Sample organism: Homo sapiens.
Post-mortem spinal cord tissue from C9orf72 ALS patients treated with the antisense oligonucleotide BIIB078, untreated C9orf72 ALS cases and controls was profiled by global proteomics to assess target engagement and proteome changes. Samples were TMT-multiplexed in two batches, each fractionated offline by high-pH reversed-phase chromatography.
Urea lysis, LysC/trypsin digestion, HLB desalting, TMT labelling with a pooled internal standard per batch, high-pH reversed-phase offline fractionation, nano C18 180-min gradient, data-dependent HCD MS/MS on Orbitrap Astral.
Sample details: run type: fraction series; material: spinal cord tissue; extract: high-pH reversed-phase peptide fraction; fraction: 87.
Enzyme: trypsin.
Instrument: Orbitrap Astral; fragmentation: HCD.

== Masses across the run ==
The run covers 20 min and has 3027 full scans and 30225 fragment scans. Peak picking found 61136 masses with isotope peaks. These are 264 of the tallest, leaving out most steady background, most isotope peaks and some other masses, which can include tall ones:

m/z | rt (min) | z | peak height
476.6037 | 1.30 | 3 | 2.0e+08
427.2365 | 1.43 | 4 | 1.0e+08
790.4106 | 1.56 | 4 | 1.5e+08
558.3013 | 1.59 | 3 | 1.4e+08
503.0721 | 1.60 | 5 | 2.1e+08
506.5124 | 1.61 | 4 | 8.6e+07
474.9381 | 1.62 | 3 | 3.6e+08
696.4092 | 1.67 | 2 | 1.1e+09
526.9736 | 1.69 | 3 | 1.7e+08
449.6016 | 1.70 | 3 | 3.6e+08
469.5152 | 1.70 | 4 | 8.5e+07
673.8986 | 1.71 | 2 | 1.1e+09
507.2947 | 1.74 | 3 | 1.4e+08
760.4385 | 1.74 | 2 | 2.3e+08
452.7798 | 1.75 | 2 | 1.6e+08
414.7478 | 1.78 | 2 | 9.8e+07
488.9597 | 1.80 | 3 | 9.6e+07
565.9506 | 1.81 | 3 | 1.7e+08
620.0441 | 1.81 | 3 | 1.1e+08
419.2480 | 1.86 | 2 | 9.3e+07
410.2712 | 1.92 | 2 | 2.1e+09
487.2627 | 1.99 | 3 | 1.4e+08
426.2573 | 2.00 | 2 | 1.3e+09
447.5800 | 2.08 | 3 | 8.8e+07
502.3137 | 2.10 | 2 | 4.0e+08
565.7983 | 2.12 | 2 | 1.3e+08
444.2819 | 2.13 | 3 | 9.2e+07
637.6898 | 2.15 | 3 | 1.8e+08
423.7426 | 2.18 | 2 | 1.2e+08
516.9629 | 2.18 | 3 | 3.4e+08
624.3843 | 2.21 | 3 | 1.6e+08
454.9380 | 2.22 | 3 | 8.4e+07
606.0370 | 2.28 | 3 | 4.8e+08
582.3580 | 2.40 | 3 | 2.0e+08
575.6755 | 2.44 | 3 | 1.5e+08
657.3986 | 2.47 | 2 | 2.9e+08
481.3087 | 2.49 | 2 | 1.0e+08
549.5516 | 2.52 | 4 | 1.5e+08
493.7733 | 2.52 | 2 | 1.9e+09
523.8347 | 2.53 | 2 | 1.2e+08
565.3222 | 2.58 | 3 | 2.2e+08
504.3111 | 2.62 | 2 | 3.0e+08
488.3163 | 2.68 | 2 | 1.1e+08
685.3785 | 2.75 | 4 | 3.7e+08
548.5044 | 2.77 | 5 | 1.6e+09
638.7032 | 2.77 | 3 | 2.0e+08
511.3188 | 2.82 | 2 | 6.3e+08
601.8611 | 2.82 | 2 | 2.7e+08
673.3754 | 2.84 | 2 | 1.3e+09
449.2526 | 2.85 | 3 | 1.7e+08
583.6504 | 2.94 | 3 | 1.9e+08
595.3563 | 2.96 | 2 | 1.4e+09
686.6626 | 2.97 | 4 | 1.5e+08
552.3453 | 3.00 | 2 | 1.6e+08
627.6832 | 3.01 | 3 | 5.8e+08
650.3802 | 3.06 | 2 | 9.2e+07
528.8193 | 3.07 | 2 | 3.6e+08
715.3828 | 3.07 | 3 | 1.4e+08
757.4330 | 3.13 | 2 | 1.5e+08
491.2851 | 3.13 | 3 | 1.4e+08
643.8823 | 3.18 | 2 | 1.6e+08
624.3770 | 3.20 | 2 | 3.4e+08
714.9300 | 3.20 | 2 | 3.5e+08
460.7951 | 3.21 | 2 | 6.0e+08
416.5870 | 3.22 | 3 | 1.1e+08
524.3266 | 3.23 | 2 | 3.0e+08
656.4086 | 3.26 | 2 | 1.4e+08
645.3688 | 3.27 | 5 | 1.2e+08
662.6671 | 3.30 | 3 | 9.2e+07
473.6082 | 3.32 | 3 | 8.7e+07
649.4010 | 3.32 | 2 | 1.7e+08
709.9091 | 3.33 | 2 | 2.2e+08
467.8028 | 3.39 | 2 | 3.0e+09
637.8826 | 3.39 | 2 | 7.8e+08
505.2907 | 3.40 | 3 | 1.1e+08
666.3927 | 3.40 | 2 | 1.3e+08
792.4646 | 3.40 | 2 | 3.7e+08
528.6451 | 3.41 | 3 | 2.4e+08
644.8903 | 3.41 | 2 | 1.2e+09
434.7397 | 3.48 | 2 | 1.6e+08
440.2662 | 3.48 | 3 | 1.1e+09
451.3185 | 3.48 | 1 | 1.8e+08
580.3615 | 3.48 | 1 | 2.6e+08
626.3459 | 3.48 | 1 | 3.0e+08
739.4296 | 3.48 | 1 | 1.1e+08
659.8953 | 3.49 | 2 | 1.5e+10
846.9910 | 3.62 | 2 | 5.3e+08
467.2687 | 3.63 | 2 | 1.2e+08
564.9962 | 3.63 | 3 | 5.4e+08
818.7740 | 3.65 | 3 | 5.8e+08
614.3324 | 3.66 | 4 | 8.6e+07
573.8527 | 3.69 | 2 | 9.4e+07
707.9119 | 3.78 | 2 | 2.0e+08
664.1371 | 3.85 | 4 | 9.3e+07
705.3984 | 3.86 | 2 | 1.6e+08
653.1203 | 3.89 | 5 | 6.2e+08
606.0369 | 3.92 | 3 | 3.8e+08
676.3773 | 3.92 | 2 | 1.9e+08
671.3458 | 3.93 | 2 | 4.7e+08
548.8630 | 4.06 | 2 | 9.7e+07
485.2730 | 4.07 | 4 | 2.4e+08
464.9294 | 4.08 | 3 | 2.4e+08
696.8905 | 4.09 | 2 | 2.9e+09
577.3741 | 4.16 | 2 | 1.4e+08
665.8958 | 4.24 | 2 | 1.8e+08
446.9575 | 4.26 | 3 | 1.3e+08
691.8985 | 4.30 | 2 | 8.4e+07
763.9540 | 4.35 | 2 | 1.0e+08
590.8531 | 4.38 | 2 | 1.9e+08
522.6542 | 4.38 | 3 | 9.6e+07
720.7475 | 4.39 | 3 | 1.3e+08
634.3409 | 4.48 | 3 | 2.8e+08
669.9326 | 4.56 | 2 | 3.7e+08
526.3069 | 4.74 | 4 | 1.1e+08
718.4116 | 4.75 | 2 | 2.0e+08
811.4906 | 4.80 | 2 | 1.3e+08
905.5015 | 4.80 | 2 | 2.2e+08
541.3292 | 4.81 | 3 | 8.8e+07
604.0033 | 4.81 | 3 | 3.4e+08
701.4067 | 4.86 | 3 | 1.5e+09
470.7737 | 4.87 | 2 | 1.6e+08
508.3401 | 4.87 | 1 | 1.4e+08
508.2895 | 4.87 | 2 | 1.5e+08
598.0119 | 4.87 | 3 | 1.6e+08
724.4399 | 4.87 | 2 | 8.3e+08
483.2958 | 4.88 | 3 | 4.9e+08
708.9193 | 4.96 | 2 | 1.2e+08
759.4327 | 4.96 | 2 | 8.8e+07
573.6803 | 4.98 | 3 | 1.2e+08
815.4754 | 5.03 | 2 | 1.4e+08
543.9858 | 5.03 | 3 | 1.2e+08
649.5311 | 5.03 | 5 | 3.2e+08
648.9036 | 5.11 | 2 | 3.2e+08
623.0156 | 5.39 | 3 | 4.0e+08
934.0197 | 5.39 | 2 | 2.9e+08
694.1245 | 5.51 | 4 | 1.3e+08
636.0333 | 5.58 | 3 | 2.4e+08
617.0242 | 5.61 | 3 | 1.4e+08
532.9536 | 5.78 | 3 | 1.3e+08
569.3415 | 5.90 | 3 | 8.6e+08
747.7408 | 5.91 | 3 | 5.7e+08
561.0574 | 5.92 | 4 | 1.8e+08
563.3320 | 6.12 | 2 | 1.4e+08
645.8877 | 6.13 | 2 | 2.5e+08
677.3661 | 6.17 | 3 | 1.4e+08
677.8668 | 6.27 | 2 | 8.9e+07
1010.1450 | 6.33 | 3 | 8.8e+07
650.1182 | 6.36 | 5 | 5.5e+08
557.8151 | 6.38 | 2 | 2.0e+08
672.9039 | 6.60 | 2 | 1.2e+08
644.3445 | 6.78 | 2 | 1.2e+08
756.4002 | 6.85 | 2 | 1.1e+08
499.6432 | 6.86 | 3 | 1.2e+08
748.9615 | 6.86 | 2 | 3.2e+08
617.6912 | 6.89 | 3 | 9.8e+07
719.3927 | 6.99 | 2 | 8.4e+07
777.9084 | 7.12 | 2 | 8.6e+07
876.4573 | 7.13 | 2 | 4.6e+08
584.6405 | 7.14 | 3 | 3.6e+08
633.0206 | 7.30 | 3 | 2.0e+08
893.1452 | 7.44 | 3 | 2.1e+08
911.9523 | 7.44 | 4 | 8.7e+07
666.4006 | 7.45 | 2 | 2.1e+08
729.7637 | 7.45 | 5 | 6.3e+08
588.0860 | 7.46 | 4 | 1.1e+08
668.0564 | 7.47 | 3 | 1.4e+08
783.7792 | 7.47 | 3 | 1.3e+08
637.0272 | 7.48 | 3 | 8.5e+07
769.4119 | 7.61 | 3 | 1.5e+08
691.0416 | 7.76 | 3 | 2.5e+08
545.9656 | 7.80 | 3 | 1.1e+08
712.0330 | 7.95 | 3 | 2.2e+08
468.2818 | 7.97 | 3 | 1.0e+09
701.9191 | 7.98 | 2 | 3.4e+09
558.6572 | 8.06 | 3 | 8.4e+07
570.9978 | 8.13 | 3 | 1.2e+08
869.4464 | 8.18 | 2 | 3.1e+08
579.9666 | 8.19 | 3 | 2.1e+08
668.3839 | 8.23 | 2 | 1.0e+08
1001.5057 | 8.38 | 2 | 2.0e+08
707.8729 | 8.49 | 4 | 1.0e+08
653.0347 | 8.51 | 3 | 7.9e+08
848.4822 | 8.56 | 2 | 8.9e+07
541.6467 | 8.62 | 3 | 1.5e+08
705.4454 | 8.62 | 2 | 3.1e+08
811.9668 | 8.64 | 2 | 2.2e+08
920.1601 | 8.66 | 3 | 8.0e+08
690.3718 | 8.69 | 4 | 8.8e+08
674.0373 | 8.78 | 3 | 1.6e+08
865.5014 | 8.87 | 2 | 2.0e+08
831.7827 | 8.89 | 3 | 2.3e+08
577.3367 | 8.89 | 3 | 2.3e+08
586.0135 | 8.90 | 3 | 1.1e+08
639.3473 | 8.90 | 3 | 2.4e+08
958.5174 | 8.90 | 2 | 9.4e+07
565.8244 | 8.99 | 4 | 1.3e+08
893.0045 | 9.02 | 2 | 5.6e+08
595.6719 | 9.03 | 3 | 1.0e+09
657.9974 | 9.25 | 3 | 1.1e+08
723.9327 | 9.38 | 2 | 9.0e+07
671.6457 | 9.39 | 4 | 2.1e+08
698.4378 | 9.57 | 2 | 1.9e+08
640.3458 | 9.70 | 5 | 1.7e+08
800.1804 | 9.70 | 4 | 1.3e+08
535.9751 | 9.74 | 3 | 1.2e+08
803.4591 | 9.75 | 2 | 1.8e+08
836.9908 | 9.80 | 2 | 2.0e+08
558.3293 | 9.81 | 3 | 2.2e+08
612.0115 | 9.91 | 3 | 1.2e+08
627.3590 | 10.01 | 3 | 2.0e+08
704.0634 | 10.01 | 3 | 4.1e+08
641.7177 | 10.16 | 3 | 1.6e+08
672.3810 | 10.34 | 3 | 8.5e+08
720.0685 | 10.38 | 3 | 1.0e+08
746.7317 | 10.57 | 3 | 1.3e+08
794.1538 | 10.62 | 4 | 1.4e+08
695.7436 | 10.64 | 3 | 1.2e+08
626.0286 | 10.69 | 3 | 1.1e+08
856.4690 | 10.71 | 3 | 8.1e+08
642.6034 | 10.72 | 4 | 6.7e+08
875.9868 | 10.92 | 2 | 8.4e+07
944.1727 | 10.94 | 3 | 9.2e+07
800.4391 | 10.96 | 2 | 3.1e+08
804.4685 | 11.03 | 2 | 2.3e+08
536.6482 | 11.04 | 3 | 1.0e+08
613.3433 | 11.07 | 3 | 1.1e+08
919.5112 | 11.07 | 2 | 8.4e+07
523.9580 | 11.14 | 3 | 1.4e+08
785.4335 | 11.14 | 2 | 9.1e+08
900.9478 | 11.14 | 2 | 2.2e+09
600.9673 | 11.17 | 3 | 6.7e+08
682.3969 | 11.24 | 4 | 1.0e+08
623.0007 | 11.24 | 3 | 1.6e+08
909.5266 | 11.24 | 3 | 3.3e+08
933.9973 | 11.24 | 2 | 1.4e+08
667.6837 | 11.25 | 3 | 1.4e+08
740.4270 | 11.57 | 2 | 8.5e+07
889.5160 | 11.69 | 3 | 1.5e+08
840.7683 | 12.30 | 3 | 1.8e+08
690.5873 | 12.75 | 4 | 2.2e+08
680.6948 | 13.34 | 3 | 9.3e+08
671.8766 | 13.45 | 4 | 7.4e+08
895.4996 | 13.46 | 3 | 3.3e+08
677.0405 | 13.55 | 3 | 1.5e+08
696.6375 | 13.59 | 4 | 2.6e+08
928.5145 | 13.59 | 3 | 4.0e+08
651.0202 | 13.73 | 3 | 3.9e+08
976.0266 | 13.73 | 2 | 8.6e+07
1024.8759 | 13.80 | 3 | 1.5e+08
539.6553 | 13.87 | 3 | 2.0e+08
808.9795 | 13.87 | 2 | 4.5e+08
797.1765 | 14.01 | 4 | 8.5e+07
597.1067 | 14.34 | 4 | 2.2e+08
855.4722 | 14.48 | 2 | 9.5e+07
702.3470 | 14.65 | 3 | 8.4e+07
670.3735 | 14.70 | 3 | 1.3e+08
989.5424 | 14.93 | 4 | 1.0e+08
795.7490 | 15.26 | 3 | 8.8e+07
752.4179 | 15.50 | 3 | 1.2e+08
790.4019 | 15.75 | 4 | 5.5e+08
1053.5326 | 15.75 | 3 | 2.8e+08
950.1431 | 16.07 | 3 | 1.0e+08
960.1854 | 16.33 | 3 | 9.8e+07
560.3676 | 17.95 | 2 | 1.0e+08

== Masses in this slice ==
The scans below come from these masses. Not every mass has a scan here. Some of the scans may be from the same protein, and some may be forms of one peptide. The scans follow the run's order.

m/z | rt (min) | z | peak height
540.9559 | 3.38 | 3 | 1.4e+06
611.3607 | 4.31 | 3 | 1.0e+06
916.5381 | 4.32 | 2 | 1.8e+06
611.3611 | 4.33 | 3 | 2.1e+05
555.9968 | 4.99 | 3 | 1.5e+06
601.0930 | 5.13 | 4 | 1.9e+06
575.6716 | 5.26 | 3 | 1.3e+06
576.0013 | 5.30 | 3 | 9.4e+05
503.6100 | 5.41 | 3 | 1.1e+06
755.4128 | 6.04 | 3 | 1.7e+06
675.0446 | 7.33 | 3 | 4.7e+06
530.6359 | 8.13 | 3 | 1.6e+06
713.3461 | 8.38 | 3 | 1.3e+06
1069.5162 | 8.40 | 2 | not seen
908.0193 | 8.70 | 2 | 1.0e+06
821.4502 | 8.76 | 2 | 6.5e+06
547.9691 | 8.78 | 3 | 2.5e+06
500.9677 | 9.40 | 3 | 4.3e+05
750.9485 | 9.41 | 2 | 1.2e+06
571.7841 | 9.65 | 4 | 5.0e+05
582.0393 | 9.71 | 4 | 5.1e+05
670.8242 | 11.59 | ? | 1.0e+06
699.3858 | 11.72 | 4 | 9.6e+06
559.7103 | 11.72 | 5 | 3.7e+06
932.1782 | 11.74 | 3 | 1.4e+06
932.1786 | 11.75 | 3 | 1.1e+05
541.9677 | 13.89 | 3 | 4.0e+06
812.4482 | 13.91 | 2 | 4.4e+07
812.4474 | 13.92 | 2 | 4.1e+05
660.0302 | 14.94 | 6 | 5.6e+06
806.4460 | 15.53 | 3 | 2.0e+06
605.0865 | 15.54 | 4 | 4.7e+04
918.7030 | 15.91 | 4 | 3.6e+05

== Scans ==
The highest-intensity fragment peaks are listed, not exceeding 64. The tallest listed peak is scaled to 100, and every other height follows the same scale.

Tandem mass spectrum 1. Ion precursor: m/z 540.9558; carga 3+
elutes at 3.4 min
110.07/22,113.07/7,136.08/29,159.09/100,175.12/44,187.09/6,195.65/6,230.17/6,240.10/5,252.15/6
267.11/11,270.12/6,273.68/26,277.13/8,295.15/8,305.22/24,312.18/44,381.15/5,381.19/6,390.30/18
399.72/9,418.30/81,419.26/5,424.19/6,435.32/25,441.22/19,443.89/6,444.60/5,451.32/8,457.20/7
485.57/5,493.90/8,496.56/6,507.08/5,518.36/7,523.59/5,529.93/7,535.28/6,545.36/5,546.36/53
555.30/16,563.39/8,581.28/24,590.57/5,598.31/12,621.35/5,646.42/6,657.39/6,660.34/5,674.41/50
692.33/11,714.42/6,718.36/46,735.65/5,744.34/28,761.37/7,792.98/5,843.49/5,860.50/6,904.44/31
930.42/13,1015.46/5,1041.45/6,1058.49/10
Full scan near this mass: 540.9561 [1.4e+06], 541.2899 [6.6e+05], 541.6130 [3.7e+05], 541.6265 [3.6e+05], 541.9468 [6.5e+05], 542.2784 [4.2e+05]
What each peak is:
| m/z | ion |
|---|---|
| 175.12 | y1+ |
| 312.18 | y2+ |
| 441.22 | y3+ |
| 598.31 | y4+ |
| 761.37 | y5+ |
| 381.19 | y5++ |
| 418.30 | b1+ |
| 546.36 | b2+ |
| 674.41 | b3+ |
| 860.50 | b4+ |
| 295.15 | y2-NH3+ |
| 424.19 | y3-NH3+ |
| 581.28 | y4-NH3+ |
| 744.34 | y5-NH3+ |
| 930.42 | y6-NH3+ |
| 1058.49 | y7-NH3+ |
| 657.39 | b3-NH3+ |
| 390.30 | a1+ |
| 518.36 | a2+ |
| 646.42 | a3+ |
| 535.28 | precursor-NH3+++ |
| 267.11 | internal EH |
| 110.07 | Imm-H |
| 136.08 | Imm-Y |
| 159.09 | Imm-W |
Proposed peptides:
* (+304.21)-LQQWYR(+0.98)EHR, very likely

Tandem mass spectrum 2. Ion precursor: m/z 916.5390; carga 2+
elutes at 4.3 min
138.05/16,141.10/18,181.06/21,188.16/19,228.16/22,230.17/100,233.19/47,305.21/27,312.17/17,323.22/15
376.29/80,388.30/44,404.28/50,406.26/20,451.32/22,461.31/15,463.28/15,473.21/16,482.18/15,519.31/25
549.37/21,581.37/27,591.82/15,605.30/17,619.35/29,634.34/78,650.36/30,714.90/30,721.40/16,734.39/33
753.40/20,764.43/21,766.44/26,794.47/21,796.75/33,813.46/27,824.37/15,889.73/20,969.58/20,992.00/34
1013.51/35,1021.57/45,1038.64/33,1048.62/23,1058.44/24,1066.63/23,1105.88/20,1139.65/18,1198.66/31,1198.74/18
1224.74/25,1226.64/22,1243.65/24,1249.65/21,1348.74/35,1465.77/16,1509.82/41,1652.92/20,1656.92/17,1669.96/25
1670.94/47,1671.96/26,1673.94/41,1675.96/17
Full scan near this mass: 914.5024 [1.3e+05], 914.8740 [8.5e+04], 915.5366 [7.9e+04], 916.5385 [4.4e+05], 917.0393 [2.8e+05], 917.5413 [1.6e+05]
What each peak is:
| m/z | ion |
|---|---|
| 451.32 | y1+ |
| 766.44 | y3+ |
| 1198.74 | y4+ |
| 714.90 | y6++ |
| 404.28 | b1+ |
| 519.31 | b2+ |
| 634.34 | b3+ |
| 1066.63 | b4+ |
| 1048.62 | b4-H2O+ |
| 376.29 | a1+ |
| 1038.64 | a4+ |
| 305.21 | cleaved tag |
Proposed peptides:
* (+304.21)-VDDK(+304.21)WEK(+304.21), very likely

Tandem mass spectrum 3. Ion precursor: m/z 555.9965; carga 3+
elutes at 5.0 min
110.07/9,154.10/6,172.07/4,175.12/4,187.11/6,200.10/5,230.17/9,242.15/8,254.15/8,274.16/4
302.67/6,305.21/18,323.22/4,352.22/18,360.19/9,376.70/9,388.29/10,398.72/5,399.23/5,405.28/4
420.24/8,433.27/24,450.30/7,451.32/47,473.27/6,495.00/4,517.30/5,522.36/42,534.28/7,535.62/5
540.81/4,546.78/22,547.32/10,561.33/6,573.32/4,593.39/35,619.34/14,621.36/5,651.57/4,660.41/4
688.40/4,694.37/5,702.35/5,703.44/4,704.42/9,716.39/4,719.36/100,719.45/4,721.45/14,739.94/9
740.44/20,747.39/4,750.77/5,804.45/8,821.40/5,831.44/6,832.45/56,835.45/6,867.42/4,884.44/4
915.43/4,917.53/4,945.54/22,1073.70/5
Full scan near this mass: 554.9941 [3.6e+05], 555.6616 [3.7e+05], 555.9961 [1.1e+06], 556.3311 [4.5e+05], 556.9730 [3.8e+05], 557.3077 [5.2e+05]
What each peak is:
| m/z | ion |
|---|---|
| 451.32 | y1+ |
| 522.36 | y2+ |
| 593.39 | y3+ |
| 721.45 | y4+ |
| 433.27 | b1+ |
| 547.32 | b2+ |
| 719.36 | b4+ |
| 832.45 | b5+ |
| 945.54 | b6+ |
| 703.44 | y4-H2O+ |
| 704.42 | y4-NH3+ |
| 405.28 | a1+ |
| 804.45 | a5+ |
| 917.53 | a6+ |
| 172.07 | internal NG |
| 200.10 | internal QA |
| 242.15 | internal LQ |
| 305.21 | cleaved tag |
Proposed peptides:
* (+304.21)-QNGDLLQAAK(+304.21), near certain

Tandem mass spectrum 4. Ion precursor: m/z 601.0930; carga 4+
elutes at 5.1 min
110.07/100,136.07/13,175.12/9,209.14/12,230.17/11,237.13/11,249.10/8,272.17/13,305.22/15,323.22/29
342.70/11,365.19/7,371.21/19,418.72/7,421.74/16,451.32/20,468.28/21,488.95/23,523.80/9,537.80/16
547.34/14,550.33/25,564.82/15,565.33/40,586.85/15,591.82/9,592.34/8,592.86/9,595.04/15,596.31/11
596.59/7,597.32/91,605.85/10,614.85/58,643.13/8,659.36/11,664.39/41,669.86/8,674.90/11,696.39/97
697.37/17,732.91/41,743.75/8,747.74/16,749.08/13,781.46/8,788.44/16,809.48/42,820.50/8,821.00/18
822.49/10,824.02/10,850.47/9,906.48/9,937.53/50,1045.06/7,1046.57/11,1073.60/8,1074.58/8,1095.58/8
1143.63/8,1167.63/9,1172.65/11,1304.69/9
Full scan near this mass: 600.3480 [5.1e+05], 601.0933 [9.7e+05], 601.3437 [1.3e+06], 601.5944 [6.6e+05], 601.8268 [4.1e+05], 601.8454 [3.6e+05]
What each peak is:
| m/z | ion |
|---|---|
| 451.32 | y1+ |
| 592.86 | y5++ |
| 547.34 | b2+ |
| 342.70 | b3++ |
| 371.21 | b4++ |
| 421.74 | b5++ |
| 850.47 | y10-H2O++ |
| 596.59 | precursor-H2O++++ |
| 110.07 | Imm-H |
Proposed peptides:
* (+304.21)-LEHGTLFDDK(+304.21)GEK(+304.21), likely

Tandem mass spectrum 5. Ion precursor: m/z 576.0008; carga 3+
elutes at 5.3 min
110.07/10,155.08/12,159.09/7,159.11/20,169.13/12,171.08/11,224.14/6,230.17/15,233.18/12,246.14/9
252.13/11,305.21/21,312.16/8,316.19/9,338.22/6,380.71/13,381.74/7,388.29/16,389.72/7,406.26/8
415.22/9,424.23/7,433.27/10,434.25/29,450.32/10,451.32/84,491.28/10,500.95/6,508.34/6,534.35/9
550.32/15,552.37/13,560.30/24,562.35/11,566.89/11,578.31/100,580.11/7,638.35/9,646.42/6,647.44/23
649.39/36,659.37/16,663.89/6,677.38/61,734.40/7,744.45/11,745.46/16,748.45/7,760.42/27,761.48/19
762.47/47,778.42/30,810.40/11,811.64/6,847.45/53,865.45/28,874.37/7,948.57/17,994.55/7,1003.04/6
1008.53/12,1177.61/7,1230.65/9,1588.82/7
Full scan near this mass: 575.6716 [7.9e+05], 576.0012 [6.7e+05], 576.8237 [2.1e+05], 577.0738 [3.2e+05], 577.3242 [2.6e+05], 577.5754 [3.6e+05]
What each peak is:
| m/z | ion |
|---|---|
| 451.32 | y1+ |
| 552.37 | y2+ |
| 762.47 | y4+ |
| 381.74 | y4++ |
| 948.57 | y6+ |
| 434.25 | b1+ |
| 491.28 | b2+ |
| 578.31 | b3+ |
| 677.38 | b4+ |
| 778.42 | b5+ |
| 865.45 | b6+ |
| 534.35 | y2-H2O+ |
| 647.44 | y3-H2O+ |
| 744.45 | y4-H2O+ |
| 745.46 | y4-NH3+ |
| 638.35 | y10-NH3++ |
| 560.30 | b3-H2O+ |
| 659.37 | b4-H2O+ |
| 760.42 | b5-H2O+ |
| 847.45 | b6-H2O+ |
| 406.26 | a1+ |
| 550.32 | a3+ |
| 649.39 | a4+ |
| 312.16 | internal N(-17.03)LT |
| 305.21 | cleaved tag |
Proposed peptides:
* (+304.21)-EGSVTSVN(-17.03)LTK(+304.21), likely

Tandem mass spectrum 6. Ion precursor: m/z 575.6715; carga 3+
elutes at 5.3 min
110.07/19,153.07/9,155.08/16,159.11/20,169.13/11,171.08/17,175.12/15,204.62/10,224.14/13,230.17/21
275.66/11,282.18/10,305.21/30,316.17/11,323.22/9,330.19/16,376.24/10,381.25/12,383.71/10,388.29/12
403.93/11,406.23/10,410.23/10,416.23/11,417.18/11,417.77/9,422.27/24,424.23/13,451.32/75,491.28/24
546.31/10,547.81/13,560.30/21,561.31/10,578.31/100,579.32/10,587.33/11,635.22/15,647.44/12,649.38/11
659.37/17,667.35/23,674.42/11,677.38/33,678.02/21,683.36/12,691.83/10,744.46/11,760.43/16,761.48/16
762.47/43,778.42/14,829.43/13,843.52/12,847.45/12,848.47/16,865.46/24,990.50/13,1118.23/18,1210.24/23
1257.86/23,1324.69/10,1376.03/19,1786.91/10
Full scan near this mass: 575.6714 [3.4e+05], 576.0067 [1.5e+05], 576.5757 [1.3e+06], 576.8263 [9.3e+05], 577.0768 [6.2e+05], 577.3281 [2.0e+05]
What each peak is: -
Proposed peptides: not identified

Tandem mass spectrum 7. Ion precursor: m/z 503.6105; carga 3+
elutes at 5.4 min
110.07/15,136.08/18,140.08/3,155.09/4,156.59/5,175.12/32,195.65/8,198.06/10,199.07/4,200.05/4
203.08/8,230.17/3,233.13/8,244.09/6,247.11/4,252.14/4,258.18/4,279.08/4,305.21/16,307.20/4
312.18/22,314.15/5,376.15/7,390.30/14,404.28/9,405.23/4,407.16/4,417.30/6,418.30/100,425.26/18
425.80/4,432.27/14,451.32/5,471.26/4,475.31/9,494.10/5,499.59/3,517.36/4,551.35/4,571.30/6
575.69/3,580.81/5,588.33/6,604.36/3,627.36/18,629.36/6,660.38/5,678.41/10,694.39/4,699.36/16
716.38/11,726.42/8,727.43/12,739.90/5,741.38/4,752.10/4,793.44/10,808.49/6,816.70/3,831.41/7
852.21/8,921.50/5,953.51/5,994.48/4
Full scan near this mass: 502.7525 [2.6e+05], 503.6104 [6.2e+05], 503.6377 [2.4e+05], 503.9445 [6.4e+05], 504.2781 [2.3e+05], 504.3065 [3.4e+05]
What each peak is:
| m/z | ion |
|---|---|
| 175.12 | y1+ |
| 312.18 | y2+ |
| 156.59 | y2++ |
| 425.26 | y3+ |
| 588.33 | y4+ |
| 716.38 | y5+ |
| 831.41 | y6+ |
| 994.48 | y7+ |
| 418.30 | b1+ |
| 678.41 | b3+ |
| 793.44 | b4+ |
| 921.50 | b5+ |
| 571.30 | y4-NH3+ |
| 699.36 | y5-NH3+ |
| 390.30 | a1+ |
| 244.09 | internal DQ |
| 376.15 | internal PYD |
| 407.16 | internal YDQ |
| 110.07 | Imm-H |
| 136.08 | Imm-Y |
| 305.21 | cleaved tag |
Proposed peptides:
* (+304.21)-LPYDQYLHR, near certain

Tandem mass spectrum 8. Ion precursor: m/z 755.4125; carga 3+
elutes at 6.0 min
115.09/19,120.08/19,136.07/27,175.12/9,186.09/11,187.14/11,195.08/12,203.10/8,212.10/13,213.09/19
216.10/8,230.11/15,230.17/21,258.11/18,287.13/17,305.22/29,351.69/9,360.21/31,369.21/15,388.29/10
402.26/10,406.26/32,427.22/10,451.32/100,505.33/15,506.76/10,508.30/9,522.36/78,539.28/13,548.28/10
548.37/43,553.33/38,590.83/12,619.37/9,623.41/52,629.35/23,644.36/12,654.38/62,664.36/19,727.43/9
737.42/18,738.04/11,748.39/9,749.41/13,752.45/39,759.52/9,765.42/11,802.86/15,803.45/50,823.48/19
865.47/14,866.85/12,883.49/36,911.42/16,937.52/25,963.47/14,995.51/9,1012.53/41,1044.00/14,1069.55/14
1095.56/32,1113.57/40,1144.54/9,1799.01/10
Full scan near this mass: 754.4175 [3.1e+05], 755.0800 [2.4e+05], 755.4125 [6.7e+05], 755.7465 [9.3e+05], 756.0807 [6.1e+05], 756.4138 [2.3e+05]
What each peak is:
| m/z | ion |
|---|---|
| 451.32 | y1+ |
| 522.36 | y2+ |
| 623.41 | y3+ |
| 752.45 | y4+ |
| 823.48 | y5+ |
| 937.52 | y6+ |
| 406.26 | b1+ |
| 553.33 | b2+ |
| 654.38 | b3+ |
| 883.49 | b5+ |
| 1012.53 | b6+ |
| 1113.57 | b7+ |
| 505.33 | y2-NH3+ |
| 737.42 | b4-H2O+ |
| 865.47 | b5-H2O+ |
| 995.51 | b6-NH3+ |
| 1095.56 | b7-H2O+ |
| 749.41 | precursor-H2O+++ |
| 186.09 | internal NA |
| 203.10 | internal TT |
| 212.10 | internal TQ-H2O |
| 216.10 | internal TN |
| 230.11 | internal TQ |
| 258.11 | internal QE |
| 287.13 | internal TNA |
| 120.08 | Imm-F |
| 305.22 | cleaved tag |
Proposed peptides:
* (+304.21)-TFTTQETITNAETAK(+304.21), near certain

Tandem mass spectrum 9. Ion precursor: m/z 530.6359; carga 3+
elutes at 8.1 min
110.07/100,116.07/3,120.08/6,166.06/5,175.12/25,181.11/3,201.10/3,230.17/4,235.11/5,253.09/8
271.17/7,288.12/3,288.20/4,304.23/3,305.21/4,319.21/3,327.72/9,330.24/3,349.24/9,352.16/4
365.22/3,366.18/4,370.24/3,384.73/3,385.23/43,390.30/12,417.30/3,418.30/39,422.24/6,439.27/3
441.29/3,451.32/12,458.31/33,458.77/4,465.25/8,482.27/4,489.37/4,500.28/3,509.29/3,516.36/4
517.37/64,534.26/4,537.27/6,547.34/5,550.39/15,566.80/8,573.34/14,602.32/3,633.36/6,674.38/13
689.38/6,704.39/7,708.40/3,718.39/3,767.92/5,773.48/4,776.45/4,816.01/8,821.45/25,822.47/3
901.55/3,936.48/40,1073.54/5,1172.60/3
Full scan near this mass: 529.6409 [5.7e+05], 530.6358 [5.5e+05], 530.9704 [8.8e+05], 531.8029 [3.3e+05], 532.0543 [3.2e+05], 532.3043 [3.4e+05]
What each peak is:
| m/z | ion |
|---|---|
| 175.12 | y1+ |
| 288.20 | y2+ |
| 458.31 | y4+ |
| 573.34 | y5+ |
| 674.38 | y6+ |
| 821.45 | y7+ |
| 936.48 | y8+ |
| 1073.54 | y9+ |
| 537.27 | y9++ |
| 1172.60 | y10+ |
| 418.30 | b1+ |
| 517.37 | b2+ |
| 327.72 | b3++ |
| 385.23 | b4++ |
| 509.29 | b6++ |
| 566.80 | b7++ |
| 602.32 | b8++ |
| 708.40 | b10++ |
| 271.17 | y2-NH3+ |
| 370.24 | y3-NH3+ |
| 500.28 | b6-H2O++ |
| 390.30 | a1+ |
| 489.37 | a2+ |
| 253.09 | internal HD |
| 288.12 | internal TDA |
| 352.16 | internal VHD |
| 110.07 | Imm-H |
| 120.08 | Imm-F |
| 305.21 | cleaved tag |
Proposed peptides:
* (+304.21)-LVHDFTDAVIR, near certain

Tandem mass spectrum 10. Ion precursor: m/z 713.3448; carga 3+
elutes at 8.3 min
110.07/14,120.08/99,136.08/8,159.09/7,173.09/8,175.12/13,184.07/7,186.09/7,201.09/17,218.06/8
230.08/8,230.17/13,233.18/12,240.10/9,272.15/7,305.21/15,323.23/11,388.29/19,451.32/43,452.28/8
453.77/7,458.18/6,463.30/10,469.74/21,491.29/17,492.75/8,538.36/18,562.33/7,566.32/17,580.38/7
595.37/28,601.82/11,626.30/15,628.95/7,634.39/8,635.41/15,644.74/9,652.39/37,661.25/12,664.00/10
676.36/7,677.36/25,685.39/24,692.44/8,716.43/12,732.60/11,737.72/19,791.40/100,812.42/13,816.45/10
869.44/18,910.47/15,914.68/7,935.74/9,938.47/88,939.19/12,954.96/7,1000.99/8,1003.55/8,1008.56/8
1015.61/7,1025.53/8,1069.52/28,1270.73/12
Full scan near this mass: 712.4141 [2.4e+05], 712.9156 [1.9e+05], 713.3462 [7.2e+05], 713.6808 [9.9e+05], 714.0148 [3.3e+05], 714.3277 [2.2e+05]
What each peak is:
| m/z | ion |
|---|---|
| 451.32 | y1+ |
| 538.36 | y2+ |
| 595.37 | y3+ |
| 652.39 | y4+ |
| 812.42 | y5+ |
| 869.44 | y6+ |
| 491.29 | b1+ |
| 562.33 | b2+ |
| 677.36 | b3+ |
| 791.40 | b4+ |
| 938.47 | b5+ |
| 1069.52 | b6+ |
| 634.39 | y4-H2O+ |
| 463.30 | a1+ |
| 910.47 | a5+ |
| 201.09 | internal AE |
| 218.06 | internal GC(+57.02) |
| 230.08 | internal DN |
| 120.08 | Imm-F |
| 159.09 | Imm-W |
| 305.21 | cleaved tag |
Proposed peptides:
* (+304.21)-WADNFMAEGC(+57.02)GGSK(+304.21), near certain

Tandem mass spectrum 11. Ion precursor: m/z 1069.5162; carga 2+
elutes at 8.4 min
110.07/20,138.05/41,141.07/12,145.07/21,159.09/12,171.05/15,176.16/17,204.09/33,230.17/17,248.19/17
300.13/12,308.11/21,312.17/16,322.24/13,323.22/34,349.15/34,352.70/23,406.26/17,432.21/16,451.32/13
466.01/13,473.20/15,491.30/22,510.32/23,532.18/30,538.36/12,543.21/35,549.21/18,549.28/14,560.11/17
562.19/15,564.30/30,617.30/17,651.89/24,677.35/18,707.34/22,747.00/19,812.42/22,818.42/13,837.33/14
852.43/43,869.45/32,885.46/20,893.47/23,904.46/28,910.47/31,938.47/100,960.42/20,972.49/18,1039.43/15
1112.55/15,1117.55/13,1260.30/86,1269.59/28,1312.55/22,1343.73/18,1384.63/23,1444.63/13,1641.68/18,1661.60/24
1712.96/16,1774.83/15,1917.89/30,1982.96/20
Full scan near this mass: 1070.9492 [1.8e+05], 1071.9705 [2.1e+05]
Same neutral mass as scan 10, at another charge and at about the same time. The peaks in common include scan 10's b1+, b3+, b5+, y1+, y2+, y5+ and y6+.
What each peak is:
| m/z | ion |
|---|---|
| 451.32 | y1+ |
| 538.36 | y2+ |
| 812.42 | y5+ |
| 869.45 | y6+ |
| 491.30 | b1+ |
| 677.35 | b3+ |
| 938.47 | b5+ |
| 1269.59 | b8+ |
| 852.43 | y6-NH3+ |
| 1444.63 | y11-NH3+ |
| 910.47 | a5+ |
| 159.09 | Imm-W |
Proposed peptides:
* (+304.21)-WADNFMAEGC(+57.02)GGSK(+304.21), near certain

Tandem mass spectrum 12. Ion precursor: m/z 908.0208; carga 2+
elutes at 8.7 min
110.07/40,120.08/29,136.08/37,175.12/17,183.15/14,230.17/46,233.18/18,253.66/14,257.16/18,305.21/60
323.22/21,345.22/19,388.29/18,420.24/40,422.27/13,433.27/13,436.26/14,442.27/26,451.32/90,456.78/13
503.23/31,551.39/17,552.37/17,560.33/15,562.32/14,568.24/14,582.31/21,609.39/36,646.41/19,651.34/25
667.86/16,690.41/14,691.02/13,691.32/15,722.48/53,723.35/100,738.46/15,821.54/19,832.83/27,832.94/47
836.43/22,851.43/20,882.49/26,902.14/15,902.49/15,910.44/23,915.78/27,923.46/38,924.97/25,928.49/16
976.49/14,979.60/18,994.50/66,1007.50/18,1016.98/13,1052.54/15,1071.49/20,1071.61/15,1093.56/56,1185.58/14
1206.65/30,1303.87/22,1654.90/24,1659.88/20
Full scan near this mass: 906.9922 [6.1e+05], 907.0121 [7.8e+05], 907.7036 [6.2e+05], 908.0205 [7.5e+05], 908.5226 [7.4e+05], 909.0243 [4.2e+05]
What each peak is:
| m/z | ion |
|---|---|
| 451.32 | y1+ |
| 552.37 | y2+ |
| 609.39 | y3+ |
| 722.48 | y4+ |
| 821.54 | y5+ |
| 979.60 | y7+ |
| 420.24 | b1+ |
| 723.35 | b4+ |
| 836.43 | b5+ |
| 923.46 | b6+ |
| 994.50 | b7+ |
| 1093.56 | b8+ |
| 1206.65 | b9+ |
| 976.49 | b7-H2O+ |
| 305.21 | cleaved tag |
Proposed peptides:
* (+304.21)-DSTDISAVLGTK(+304.21), near certain

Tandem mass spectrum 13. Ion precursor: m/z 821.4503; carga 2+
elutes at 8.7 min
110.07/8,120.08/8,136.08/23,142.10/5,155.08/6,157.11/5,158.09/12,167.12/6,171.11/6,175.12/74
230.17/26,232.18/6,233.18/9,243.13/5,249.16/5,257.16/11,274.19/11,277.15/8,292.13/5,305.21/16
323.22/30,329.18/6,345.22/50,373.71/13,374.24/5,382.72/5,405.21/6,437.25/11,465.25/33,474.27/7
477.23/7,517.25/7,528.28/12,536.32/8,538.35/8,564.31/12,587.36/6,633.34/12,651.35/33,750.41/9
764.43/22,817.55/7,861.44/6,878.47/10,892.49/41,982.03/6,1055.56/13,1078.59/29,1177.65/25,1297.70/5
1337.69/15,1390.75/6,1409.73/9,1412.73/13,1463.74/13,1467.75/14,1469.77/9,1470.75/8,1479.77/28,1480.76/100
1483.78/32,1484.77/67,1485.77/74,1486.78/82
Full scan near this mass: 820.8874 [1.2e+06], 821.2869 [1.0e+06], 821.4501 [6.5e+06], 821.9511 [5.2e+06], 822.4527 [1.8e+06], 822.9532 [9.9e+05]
What each peak is:
| m/z | ion |
|---|---|
| 175.12 | y1+ |
| 274.19 | y2+ |
| 345.22 | y3+ |
| 474.27 | y4+ |
| 587.36 | y5+ |
| 750.41 | y6+ |
| 878.47 | y7+ |
| 1078.59 | y9+ |
| 1177.65 | y10+ |
| 465.25 | b1+ |
| 564.31 | b2+ |
| 651.35 | b3+ |
| 764.43 | b4+ |
| 892.49 | b5+ |
| 1055.56 | b6+ |
| 157.11 | y1-H2O+ |
| 158.09 | y1-NH3+ |
| 257.16 | y2-NH3+ |
| 861.44 | y7-NH3+ |
| 633.34 | b3-H2O+ |
| 437.25 | a1+ |
| 536.32 | a2+ |
| 171.11 | internal AV |
| 243.13 | internal LE |
| 249.16 | internal YL-CO |
| 277.15 | internal YL |
| 292.13 | internal QY |
| 329.18 | internal SIQ |
| 405.21 | internal IQY |
| 477.23 | internal YLEA |
| 136.08 | Imm-Y |
| 305.21 | cleaved tag |
Proposed peptides:
* (+304.21)-C(+57.02)VSIQYLEAVR, near certain

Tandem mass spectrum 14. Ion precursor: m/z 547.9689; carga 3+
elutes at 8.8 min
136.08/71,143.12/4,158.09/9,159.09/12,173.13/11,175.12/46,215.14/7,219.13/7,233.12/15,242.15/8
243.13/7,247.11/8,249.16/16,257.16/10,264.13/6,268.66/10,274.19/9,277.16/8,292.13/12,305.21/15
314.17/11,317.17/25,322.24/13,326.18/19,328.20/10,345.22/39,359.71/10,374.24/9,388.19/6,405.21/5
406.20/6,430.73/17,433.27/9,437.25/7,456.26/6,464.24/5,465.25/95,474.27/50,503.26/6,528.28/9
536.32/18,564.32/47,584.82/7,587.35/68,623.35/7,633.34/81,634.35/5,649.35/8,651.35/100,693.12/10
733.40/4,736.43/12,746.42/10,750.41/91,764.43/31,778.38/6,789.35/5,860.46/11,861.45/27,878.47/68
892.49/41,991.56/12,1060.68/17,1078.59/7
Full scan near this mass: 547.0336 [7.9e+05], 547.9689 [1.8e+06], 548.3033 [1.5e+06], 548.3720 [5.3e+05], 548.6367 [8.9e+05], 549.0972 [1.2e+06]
Same neutral mass as scan 13, at another charge and at about the same time. The peaks in common include that scan's y1+, y2+, y3+, y4+, y5+, y6+, y7+ and y9+.
What each peak is:
| m/z | ion |
|---|---|
| 175.12 | y1+ |
| 274.19 | y2+ |
| 345.22 | y3+ |
| 474.27 | y4+ |
| 587.35 | y5+ |
| 750.41 | y6+ |
| 878.47 | y7+ |
| 991.56 | y8+ |
| 1078.59 | y9+ |
| 465.25 | b1+ |
| 564.32 | b2+ |
| 651.35 | b3+ |
| 764.43 | b4+ |
| 892.49 | b5+ |
| 158.09 | y1-NH3+ |
| 257.16 | y2-NH3+ |
| 328.20 | y3-NH3+ |
| 456.26 | y4-H2O+ |
| 860.46 | y7-H2O+ |
| 861.45 | y7-NH3+ |
| 430.73 | y7-H2O++ |
| 633.34 | b3-H2O+ |
| 746.42 | b4-H2O+ |
| 437.25 | a1+ |
| 536.32 | a2+ |
| 623.35 | a3+ |
| 736.43 | a4+ |
| 215.14 | internal LE-CO |
| 242.15 | internal IQ |
| 243.13 | internal LE |
| 249.16 | internal YL-CO |
| 264.13 | internal QY-CO |
| 277.16 | internal YL |
| 292.13 | internal QY |
| 314.17 | internal LEA |
| 388.19 | internal YLE-H2O |
| 405.21 | internal IQY |
| 406.20 | internal YLE |
| 136.08 | Imm-Y |
| 305.21 | cleaved tag |
Proposed peptides:
* (+304.21)-C(+57.02)VSIQYLEAVR, near certain

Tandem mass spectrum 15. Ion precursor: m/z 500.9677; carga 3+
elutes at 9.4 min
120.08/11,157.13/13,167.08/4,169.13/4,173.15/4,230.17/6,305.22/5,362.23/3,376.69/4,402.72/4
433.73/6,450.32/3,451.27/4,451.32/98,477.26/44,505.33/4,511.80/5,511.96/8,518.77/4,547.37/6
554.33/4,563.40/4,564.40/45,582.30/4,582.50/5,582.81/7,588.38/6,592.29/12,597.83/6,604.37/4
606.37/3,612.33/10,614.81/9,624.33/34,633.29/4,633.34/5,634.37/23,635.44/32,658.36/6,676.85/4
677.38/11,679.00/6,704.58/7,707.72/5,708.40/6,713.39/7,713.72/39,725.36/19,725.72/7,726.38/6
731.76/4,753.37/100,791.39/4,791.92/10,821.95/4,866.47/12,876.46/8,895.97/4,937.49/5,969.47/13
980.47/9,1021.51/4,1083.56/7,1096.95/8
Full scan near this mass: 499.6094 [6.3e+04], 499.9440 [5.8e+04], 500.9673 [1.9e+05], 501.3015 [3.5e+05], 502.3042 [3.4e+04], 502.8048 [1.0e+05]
What each peak is:
| m/z | ion |
|---|---|
| 451.32 | y1+ |
| 564.40 | y2+ |
| 635.44 | y3+ |
| 362.23 | b1+ |
| 477.26 | b2+ |
| 624.33 | b3+ |
| 753.37 | b4+ |
| 937.49 | b6+ |
| 120.08 | Imm-F |
Proposed peptides:
* (+304.21)-GDFELALK(+304.21), near certain

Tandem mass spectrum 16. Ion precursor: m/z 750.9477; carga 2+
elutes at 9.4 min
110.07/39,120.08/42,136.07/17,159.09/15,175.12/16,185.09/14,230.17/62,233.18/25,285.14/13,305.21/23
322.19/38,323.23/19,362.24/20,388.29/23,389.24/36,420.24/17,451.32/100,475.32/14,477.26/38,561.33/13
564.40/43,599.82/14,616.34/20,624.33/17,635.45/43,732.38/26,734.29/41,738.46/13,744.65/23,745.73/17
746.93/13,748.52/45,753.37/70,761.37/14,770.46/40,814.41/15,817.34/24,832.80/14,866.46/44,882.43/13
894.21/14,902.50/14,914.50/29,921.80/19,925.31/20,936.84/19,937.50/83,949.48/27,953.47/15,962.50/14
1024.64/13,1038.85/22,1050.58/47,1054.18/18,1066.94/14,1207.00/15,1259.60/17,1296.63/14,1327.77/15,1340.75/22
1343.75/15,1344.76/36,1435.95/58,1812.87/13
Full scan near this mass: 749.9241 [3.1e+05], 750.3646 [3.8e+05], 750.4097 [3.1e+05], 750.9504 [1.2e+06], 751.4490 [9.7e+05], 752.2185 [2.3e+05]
Same neutral mass as scan 15, at another charge and at about the same time. The peaks in common include that scan's b1+, b2+, b3+, b4+, b6+, y1+, y2+ and y3+.
What each peak is:
| m/z | ion |
|---|---|
| 451.32 | y1+ |
| 564.40 | y2+ |
| 635.45 | y3+ |
| 748.52 | y4+ |
| 1024.64 | y6+ |
| 362.24 | b1+ |
| 477.26 | b2+ |
| 624.33 | b3+ |
| 753.37 | b4+ |
| 866.46 | b5+ |
| 937.50 | b6+ |
| 1050.58 | b7+ |
| 561.33 | y7-H2O++ |
| 120.08 | Imm-F |
| 305.21 | cleaved tag |
Proposed peptides:
* (+304.21)-GDFELALK(+304.21), near certain

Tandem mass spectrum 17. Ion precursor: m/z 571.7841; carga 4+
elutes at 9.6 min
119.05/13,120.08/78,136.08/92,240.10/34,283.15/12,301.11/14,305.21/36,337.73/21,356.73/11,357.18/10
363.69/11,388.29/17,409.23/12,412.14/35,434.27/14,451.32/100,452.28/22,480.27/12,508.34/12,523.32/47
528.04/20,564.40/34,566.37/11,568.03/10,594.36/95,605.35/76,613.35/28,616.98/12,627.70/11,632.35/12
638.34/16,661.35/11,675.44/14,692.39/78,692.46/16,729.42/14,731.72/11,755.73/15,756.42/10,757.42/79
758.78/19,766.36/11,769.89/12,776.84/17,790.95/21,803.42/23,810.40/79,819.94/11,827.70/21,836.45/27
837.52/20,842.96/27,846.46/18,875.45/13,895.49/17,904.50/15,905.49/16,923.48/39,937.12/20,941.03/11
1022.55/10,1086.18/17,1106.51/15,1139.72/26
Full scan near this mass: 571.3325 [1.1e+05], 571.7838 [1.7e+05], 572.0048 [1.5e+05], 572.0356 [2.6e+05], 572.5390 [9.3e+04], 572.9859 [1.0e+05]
What each peak is:
| m/z | ion |
|---|---|
| 451.32 | y1+ |
| 508.34 | y2+ |
| 605.35 | y3+ |
| 692.39 | y4+ |
| 452.28 | b1+ |
| 523.32 | b2+ |
| 594.36 | b3+ |
| 757.42 | b4+ |
| 904.50 | b5+ |
| 803.42 | y5-H2O+ |
| 1106.51 | y8-H2O+ |
| 566.37 | a3+ |
| 729.42 | a4+ |
| 301.11 | internal QGD |
| 120.08 | Imm-F |
| 136.08 | Imm-Y |
| 305.21 | cleaved tag |
Proposed peptides:
* (+304.21)-FAAYFQQGDMESN(-17.03)GK(+304.21), likely

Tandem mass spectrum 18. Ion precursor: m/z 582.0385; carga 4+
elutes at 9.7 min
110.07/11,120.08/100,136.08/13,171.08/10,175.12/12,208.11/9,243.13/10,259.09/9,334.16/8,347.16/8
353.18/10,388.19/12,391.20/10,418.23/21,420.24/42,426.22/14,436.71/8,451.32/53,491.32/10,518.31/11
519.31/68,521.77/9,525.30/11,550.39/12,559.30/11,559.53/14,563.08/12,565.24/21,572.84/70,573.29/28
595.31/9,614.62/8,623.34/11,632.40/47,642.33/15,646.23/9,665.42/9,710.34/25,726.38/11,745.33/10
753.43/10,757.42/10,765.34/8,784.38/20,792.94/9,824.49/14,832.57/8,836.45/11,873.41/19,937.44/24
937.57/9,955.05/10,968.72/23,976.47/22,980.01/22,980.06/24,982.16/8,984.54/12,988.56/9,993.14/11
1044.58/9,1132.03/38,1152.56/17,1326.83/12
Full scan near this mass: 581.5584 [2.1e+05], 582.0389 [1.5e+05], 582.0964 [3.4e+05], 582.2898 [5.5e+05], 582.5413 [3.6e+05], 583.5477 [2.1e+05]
What each peak is:
| m/z | ion |
|---|---|
| 175.12 | y1+ |
| 426.22 | y3+ |
| 573.29 | y4+ |
| 710.34 | y5+ |
| 873.41 | y6+ |
| 745.33 | y11++ |
| 420.24 | b1+ |
| 519.31 | b2+ |
| 632.40 | b3+ |
| 347.16 | y5-NH3++ |
| 765.34 | y12-NH3++ |
| 491.32 | a2+ |
| 110.07 | Imm-H |
| 120.08 | Imm-F |
| 136.08 | Imm-Y |
Proposed peptides:
* (+304.21)-DVLFGNMEEIYHFHNR, near certain

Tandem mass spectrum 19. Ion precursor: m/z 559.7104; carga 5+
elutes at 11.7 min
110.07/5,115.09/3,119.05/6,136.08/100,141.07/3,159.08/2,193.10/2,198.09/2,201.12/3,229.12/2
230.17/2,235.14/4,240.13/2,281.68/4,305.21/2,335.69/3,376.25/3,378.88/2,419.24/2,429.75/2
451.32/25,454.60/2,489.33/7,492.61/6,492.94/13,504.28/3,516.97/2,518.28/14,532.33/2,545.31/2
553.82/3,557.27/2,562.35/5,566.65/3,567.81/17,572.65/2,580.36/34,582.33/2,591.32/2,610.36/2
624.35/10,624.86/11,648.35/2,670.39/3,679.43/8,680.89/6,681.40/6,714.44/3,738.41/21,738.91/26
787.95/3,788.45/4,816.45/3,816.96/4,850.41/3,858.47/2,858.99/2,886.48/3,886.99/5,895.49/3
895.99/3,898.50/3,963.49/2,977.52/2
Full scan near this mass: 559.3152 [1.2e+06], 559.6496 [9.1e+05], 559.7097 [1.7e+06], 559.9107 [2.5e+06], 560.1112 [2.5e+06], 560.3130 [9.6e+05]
What each peak is:
| m/z | ion |
|---|---|
| 451.32 | y1+ |
| 580.36 | y2+ |
| 679.43 | y3+ |
| 670.39 | b3+ |
| 335.69 | b3++ |
| 898.50 | b5+ |
| 518.28 | b6++ |
| 567.81 | b7++ |
| 378.88 | b7+++ |
| 624.35 | b8++ |
| 680.89 | b9++ |
| 738.41 | b10++ |
| 492.61 | b10+++ |
| 787.95 | b11++ |
| 816.45 | b12++ |
| 895.49 | b14++ |
| 562.35 | y2-H2O+ |
| 281.68 | y2-H2O++ |
| 886.48 | b14-H2O++ |
| 141.07 | internal GT-H2O |
| 159.08 | internal GT |
| 201.12 | internal VE-CO |
| 229.12 | internal VE |
| 110.07 | Imm-H |
| 136.08 | Imm-Y |
| 305.21 | cleaved tag |
| 624.86 | b8++ 13C |
| 681.40 | b9++ 13C |
| 738.91 | b10++ 13C |
| 788.45 | b11++ 13C |
| 816.96 | b12++ 13C |
| 886.99 | b14-H2O++ 13C |
| 895.99 | b14++ 13C |
Proposed peptides:
* (+304.21)-LHDVEHVLIDVGTGYYVEK(+304.21), near certain

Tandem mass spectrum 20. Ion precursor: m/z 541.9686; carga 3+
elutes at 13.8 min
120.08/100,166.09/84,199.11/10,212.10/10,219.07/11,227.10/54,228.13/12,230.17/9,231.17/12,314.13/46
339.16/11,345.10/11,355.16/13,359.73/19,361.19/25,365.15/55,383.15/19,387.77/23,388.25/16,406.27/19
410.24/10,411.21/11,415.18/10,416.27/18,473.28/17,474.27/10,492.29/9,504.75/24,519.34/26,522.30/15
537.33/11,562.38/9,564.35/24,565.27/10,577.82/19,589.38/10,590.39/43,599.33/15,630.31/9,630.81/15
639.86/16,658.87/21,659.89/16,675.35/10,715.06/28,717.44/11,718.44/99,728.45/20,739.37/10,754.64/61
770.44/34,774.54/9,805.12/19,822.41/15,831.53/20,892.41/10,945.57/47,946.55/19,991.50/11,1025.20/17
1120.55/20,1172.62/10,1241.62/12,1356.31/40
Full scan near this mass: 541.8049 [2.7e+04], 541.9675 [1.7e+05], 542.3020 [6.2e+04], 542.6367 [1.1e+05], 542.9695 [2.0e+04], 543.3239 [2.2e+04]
What each peak is:
| m/z | ion |
|---|---|
| 166.09 | y1+ |
| 406.27 | b1+ |
| 519.34 | b2+ |
| 590.39 | b3+ |
| 718.44 | b4+ |
| 831.53 | b5+ |
| 945.57 | b6+ |
| 562.38 | a3+ |
| 314.13 | internal PES |
| 120.08 | Imm-F |
Proposed peptides:
* (+304.21)-TLAQLNPESSLF, near certain

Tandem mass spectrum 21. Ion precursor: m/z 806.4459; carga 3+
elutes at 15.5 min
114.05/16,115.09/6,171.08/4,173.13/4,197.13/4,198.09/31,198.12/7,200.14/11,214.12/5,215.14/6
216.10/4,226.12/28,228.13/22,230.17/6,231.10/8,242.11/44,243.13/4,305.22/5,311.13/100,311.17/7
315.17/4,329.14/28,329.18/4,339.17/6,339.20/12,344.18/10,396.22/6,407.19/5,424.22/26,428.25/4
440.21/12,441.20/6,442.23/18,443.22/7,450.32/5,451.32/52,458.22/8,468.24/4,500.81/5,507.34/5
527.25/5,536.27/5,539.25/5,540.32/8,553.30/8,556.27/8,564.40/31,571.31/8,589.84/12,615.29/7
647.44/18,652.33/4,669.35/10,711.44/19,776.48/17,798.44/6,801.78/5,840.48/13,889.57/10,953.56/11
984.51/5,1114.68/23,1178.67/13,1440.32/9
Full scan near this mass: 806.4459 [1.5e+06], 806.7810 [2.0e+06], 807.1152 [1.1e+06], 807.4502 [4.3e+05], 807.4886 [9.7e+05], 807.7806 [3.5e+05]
What each peak is:
| m/z | ion |
|---|---|
| 451.32 | y1+ |
| 564.40 | y2+ |
| 711.44 | y3+ |
| 840.48 | y4+ |
| 953.56 | y5+ |
| 1178.67 | y7+ |
| 589.84 | y7++ |
| 114.05 | b1+ |
| 242.11 | b2+ |
| 329.14 | b3+ |
| 442.23 | b4+ |
| 556.27 | b5+ |
| 669.35 | b6+ |
| 647.44 | y3-CH4SO+ |
| 776.48 | y4-CH4SO+ |
| 889.57 | y5-CH4SO+ |
| 1114.68 | y7-CH4SO+ |
| 311.13 | b3-H2O+ |
| 424.22 | b4-H2O+ |
| 652.33 | b6-NH3+ |
| 214.12 | a2+ |
| 197.13 | internal IT-H2O |
| 198.09 | internal QS-H2O |
| 198.12 | internal PQ-CO |
| 200.14 | internal IN-CO |
| 215.14 | internal IT |
| 216.10 | internal QS |
| 226.12 | internal PQ |
| 228.13 | internal IN |
| 231.10 | internal TE |
| 243.13 | internal EL |
| 311.17 | internal QSI-H2O |
| 315.17 | internal SIN |
| 329.18 | internal QSI |
| 339.20 | internal LPQ |
| 344.18 | internal ITE |
| 428.25 | internal SINI |
| 443.22 | internal QSIN |
| 458.22 | internal NITE |
| 468.24 | internal PQLE |
| 305.22 | cleaved tag |
Proposed peptides:
* (+42.01)-AQSINITELNLPQLEM(+15.99)LK(+304.21), near certain

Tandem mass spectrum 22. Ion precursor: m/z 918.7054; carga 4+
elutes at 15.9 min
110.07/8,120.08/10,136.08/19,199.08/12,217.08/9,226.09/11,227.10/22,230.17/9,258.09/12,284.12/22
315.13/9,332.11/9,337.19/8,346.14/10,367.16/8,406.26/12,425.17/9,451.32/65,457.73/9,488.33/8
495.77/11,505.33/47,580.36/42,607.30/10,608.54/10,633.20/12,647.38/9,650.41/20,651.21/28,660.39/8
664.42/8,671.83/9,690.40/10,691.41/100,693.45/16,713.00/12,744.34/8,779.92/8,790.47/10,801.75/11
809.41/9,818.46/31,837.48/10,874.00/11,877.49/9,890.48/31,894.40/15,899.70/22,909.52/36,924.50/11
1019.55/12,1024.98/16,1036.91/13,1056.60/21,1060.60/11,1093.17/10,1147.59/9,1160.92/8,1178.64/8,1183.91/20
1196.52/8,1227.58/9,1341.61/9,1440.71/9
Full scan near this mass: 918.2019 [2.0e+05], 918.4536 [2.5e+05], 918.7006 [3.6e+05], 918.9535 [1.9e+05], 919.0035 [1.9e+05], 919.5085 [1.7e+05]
What each peak is:
| m/z | ion |
|---|---|
| 451.32 | y1+ |
| 580.36 | y2+ |
| 693.45 | y3+ |
| 909.52 | y5+ |
| 1056.60 | y6+ |
| 877.49 | y13++ |
| 406.26 | b1+ |
| 505.33 | b2+ |
| 691.41 | b3+ |
| 1341.61 | b8+ |
| 284.12 | internal PDA |
| 651.21 | internal PC(+57.02)YDD |
| 120.08 | Imm-F |
| 136.08 | Imm-Y |
Proposed peptides:
* (+304.21)-TVWPC(+57.02)YDDVSC(+57.02)TQPDALTSLFSEIEK(+304.21) via the M+2 peak, very likely

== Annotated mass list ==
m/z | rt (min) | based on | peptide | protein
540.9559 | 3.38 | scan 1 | (+304.21)-LQQWYR(+0.98)EHR | GPI
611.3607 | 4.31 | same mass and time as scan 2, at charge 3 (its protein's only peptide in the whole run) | (+304.21)-VDDK(+304.21)WEK(+304.21) | VPS35 (rests on one peptide)
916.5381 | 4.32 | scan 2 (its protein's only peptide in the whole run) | (+304.21)-VDDK(+304.21)WEK(+304.21) | VPS35 (rests on one peptide)
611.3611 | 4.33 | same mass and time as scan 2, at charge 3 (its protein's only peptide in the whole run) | (+304.21)-VDDK(+304.21)WEK(+304.21) | VPS35 (rests on one peptide)
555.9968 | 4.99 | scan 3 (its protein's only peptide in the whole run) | (+304.21)-QNGDLLQAAK(+304.21) | IFIT3 (rests on one peptide)
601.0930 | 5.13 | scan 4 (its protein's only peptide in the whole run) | (+304.21)-LEHGTLFDDK(+304.21)GEK(+304.21) (uncertain) | SBF2, if the peptide is right (rests on one peptide)
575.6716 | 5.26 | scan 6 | no label | -
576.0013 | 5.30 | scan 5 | (+304.21)-EGSVTSVN(-17.03)LTK(+304.21) (uncertain) | ACY1, if the peptide is right
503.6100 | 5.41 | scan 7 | (+304.21)-LPYDQYLHR | GPI
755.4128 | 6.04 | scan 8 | (+304.21)-TFTTQETITNAETAK(+304.21) | GPI
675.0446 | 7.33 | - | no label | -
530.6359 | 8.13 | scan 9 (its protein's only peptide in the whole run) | (+304.21)-LVHDFTDAVIR | CYP4F12 (rests on one peptide)
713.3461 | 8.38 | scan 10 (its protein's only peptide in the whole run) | (+304.21)-WADNFMAEGC(+57.02)GGSK(+304.21) | SLC35F6 (rests on one peptide)
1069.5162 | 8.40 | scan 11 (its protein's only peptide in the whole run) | (+304.21)-WADNFMAEGC(+57.02)GGSK(+304.21) | SLC35F6 (rests on one peptide)
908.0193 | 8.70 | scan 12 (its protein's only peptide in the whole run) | (+304.21)-DSTDISAVLGTK(+304.21) | TACC1 (rests on one peptide)
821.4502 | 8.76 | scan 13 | (+304.21)-C(+57.02)VSIQYLEAVR | ACY1
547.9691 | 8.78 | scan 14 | (+304.21)-C(+57.02)VSIQYLEAVR | ACY1
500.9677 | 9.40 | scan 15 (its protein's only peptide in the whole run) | (+304.21)-GDFELALK(+304.21) | KATNAL1 (rests on one peptide)
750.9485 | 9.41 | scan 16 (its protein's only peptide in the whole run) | (+304.21)-GDFELALK(+304.21) | KATNAL1 (rests on one peptide)
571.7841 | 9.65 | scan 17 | (+304.21)-FAAYFQQGDMESN(-17.03)GK(+304.21) (uncertain) | GPI, if the peptide is right
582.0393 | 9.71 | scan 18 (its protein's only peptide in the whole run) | (+304.21)-DVLFGNMEEIYHFHNR | MCF2L (rests on one peptide)
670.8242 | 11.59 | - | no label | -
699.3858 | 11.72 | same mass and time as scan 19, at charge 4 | (+304.21)-LHDVEHVLIDVGTGYYVEK(+304.21) | PFDN5
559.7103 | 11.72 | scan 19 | (+304.21)-LHDVEHVLIDVGTGYYVEK(+304.21) | PFDN5
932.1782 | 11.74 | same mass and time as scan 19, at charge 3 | (+304.21)-LHDVEHVLIDVGTGYYVEK(+304.21) | PFDN5
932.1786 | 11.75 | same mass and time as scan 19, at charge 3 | (+304.21)-LHDVEHVLIDVGTGYYVEK(+304.21) | PFDN5
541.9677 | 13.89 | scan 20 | (+304.21)-TLAQLNPESSLF | GPI
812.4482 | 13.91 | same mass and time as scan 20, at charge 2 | (+304.21)-TLAQLNPESSLF | GPI
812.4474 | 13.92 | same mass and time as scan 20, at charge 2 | (+304.21)-TLAQLNPESSLF | GPI
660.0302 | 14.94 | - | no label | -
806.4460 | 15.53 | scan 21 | (+42.01)-AQSINITELNLPQLEM(+15.99)LK(+304.21) | PFDN5
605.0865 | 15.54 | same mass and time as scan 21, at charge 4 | (+42.01)-AQSINITELNLPQLEM(+15.99)LK(+304.21) | PFDN5
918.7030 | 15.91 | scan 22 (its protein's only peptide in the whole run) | (+304.21)-TVWPC(+57.02)YDDVSC(+57.02)TQPDALTSLFSEIEK(+304.21) via the M+2 peak | SBF2 (rests on one peptide)

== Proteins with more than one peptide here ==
- Scans 1, 7, 8 and 20: 4 peptides of Glucose-6-phosphate isomerase (GPI, P06744). These scans cover residues 13-21, 195-206, 212-226 and 339-347 of its 558 residues. Scan 17 may belong here too.
- Scans 19 and 21: 2 peptides of Prefoldin subunit 5 (PFDN5, Q99471). These scans cover residues 2-19 and 76-94 of its 154 residues.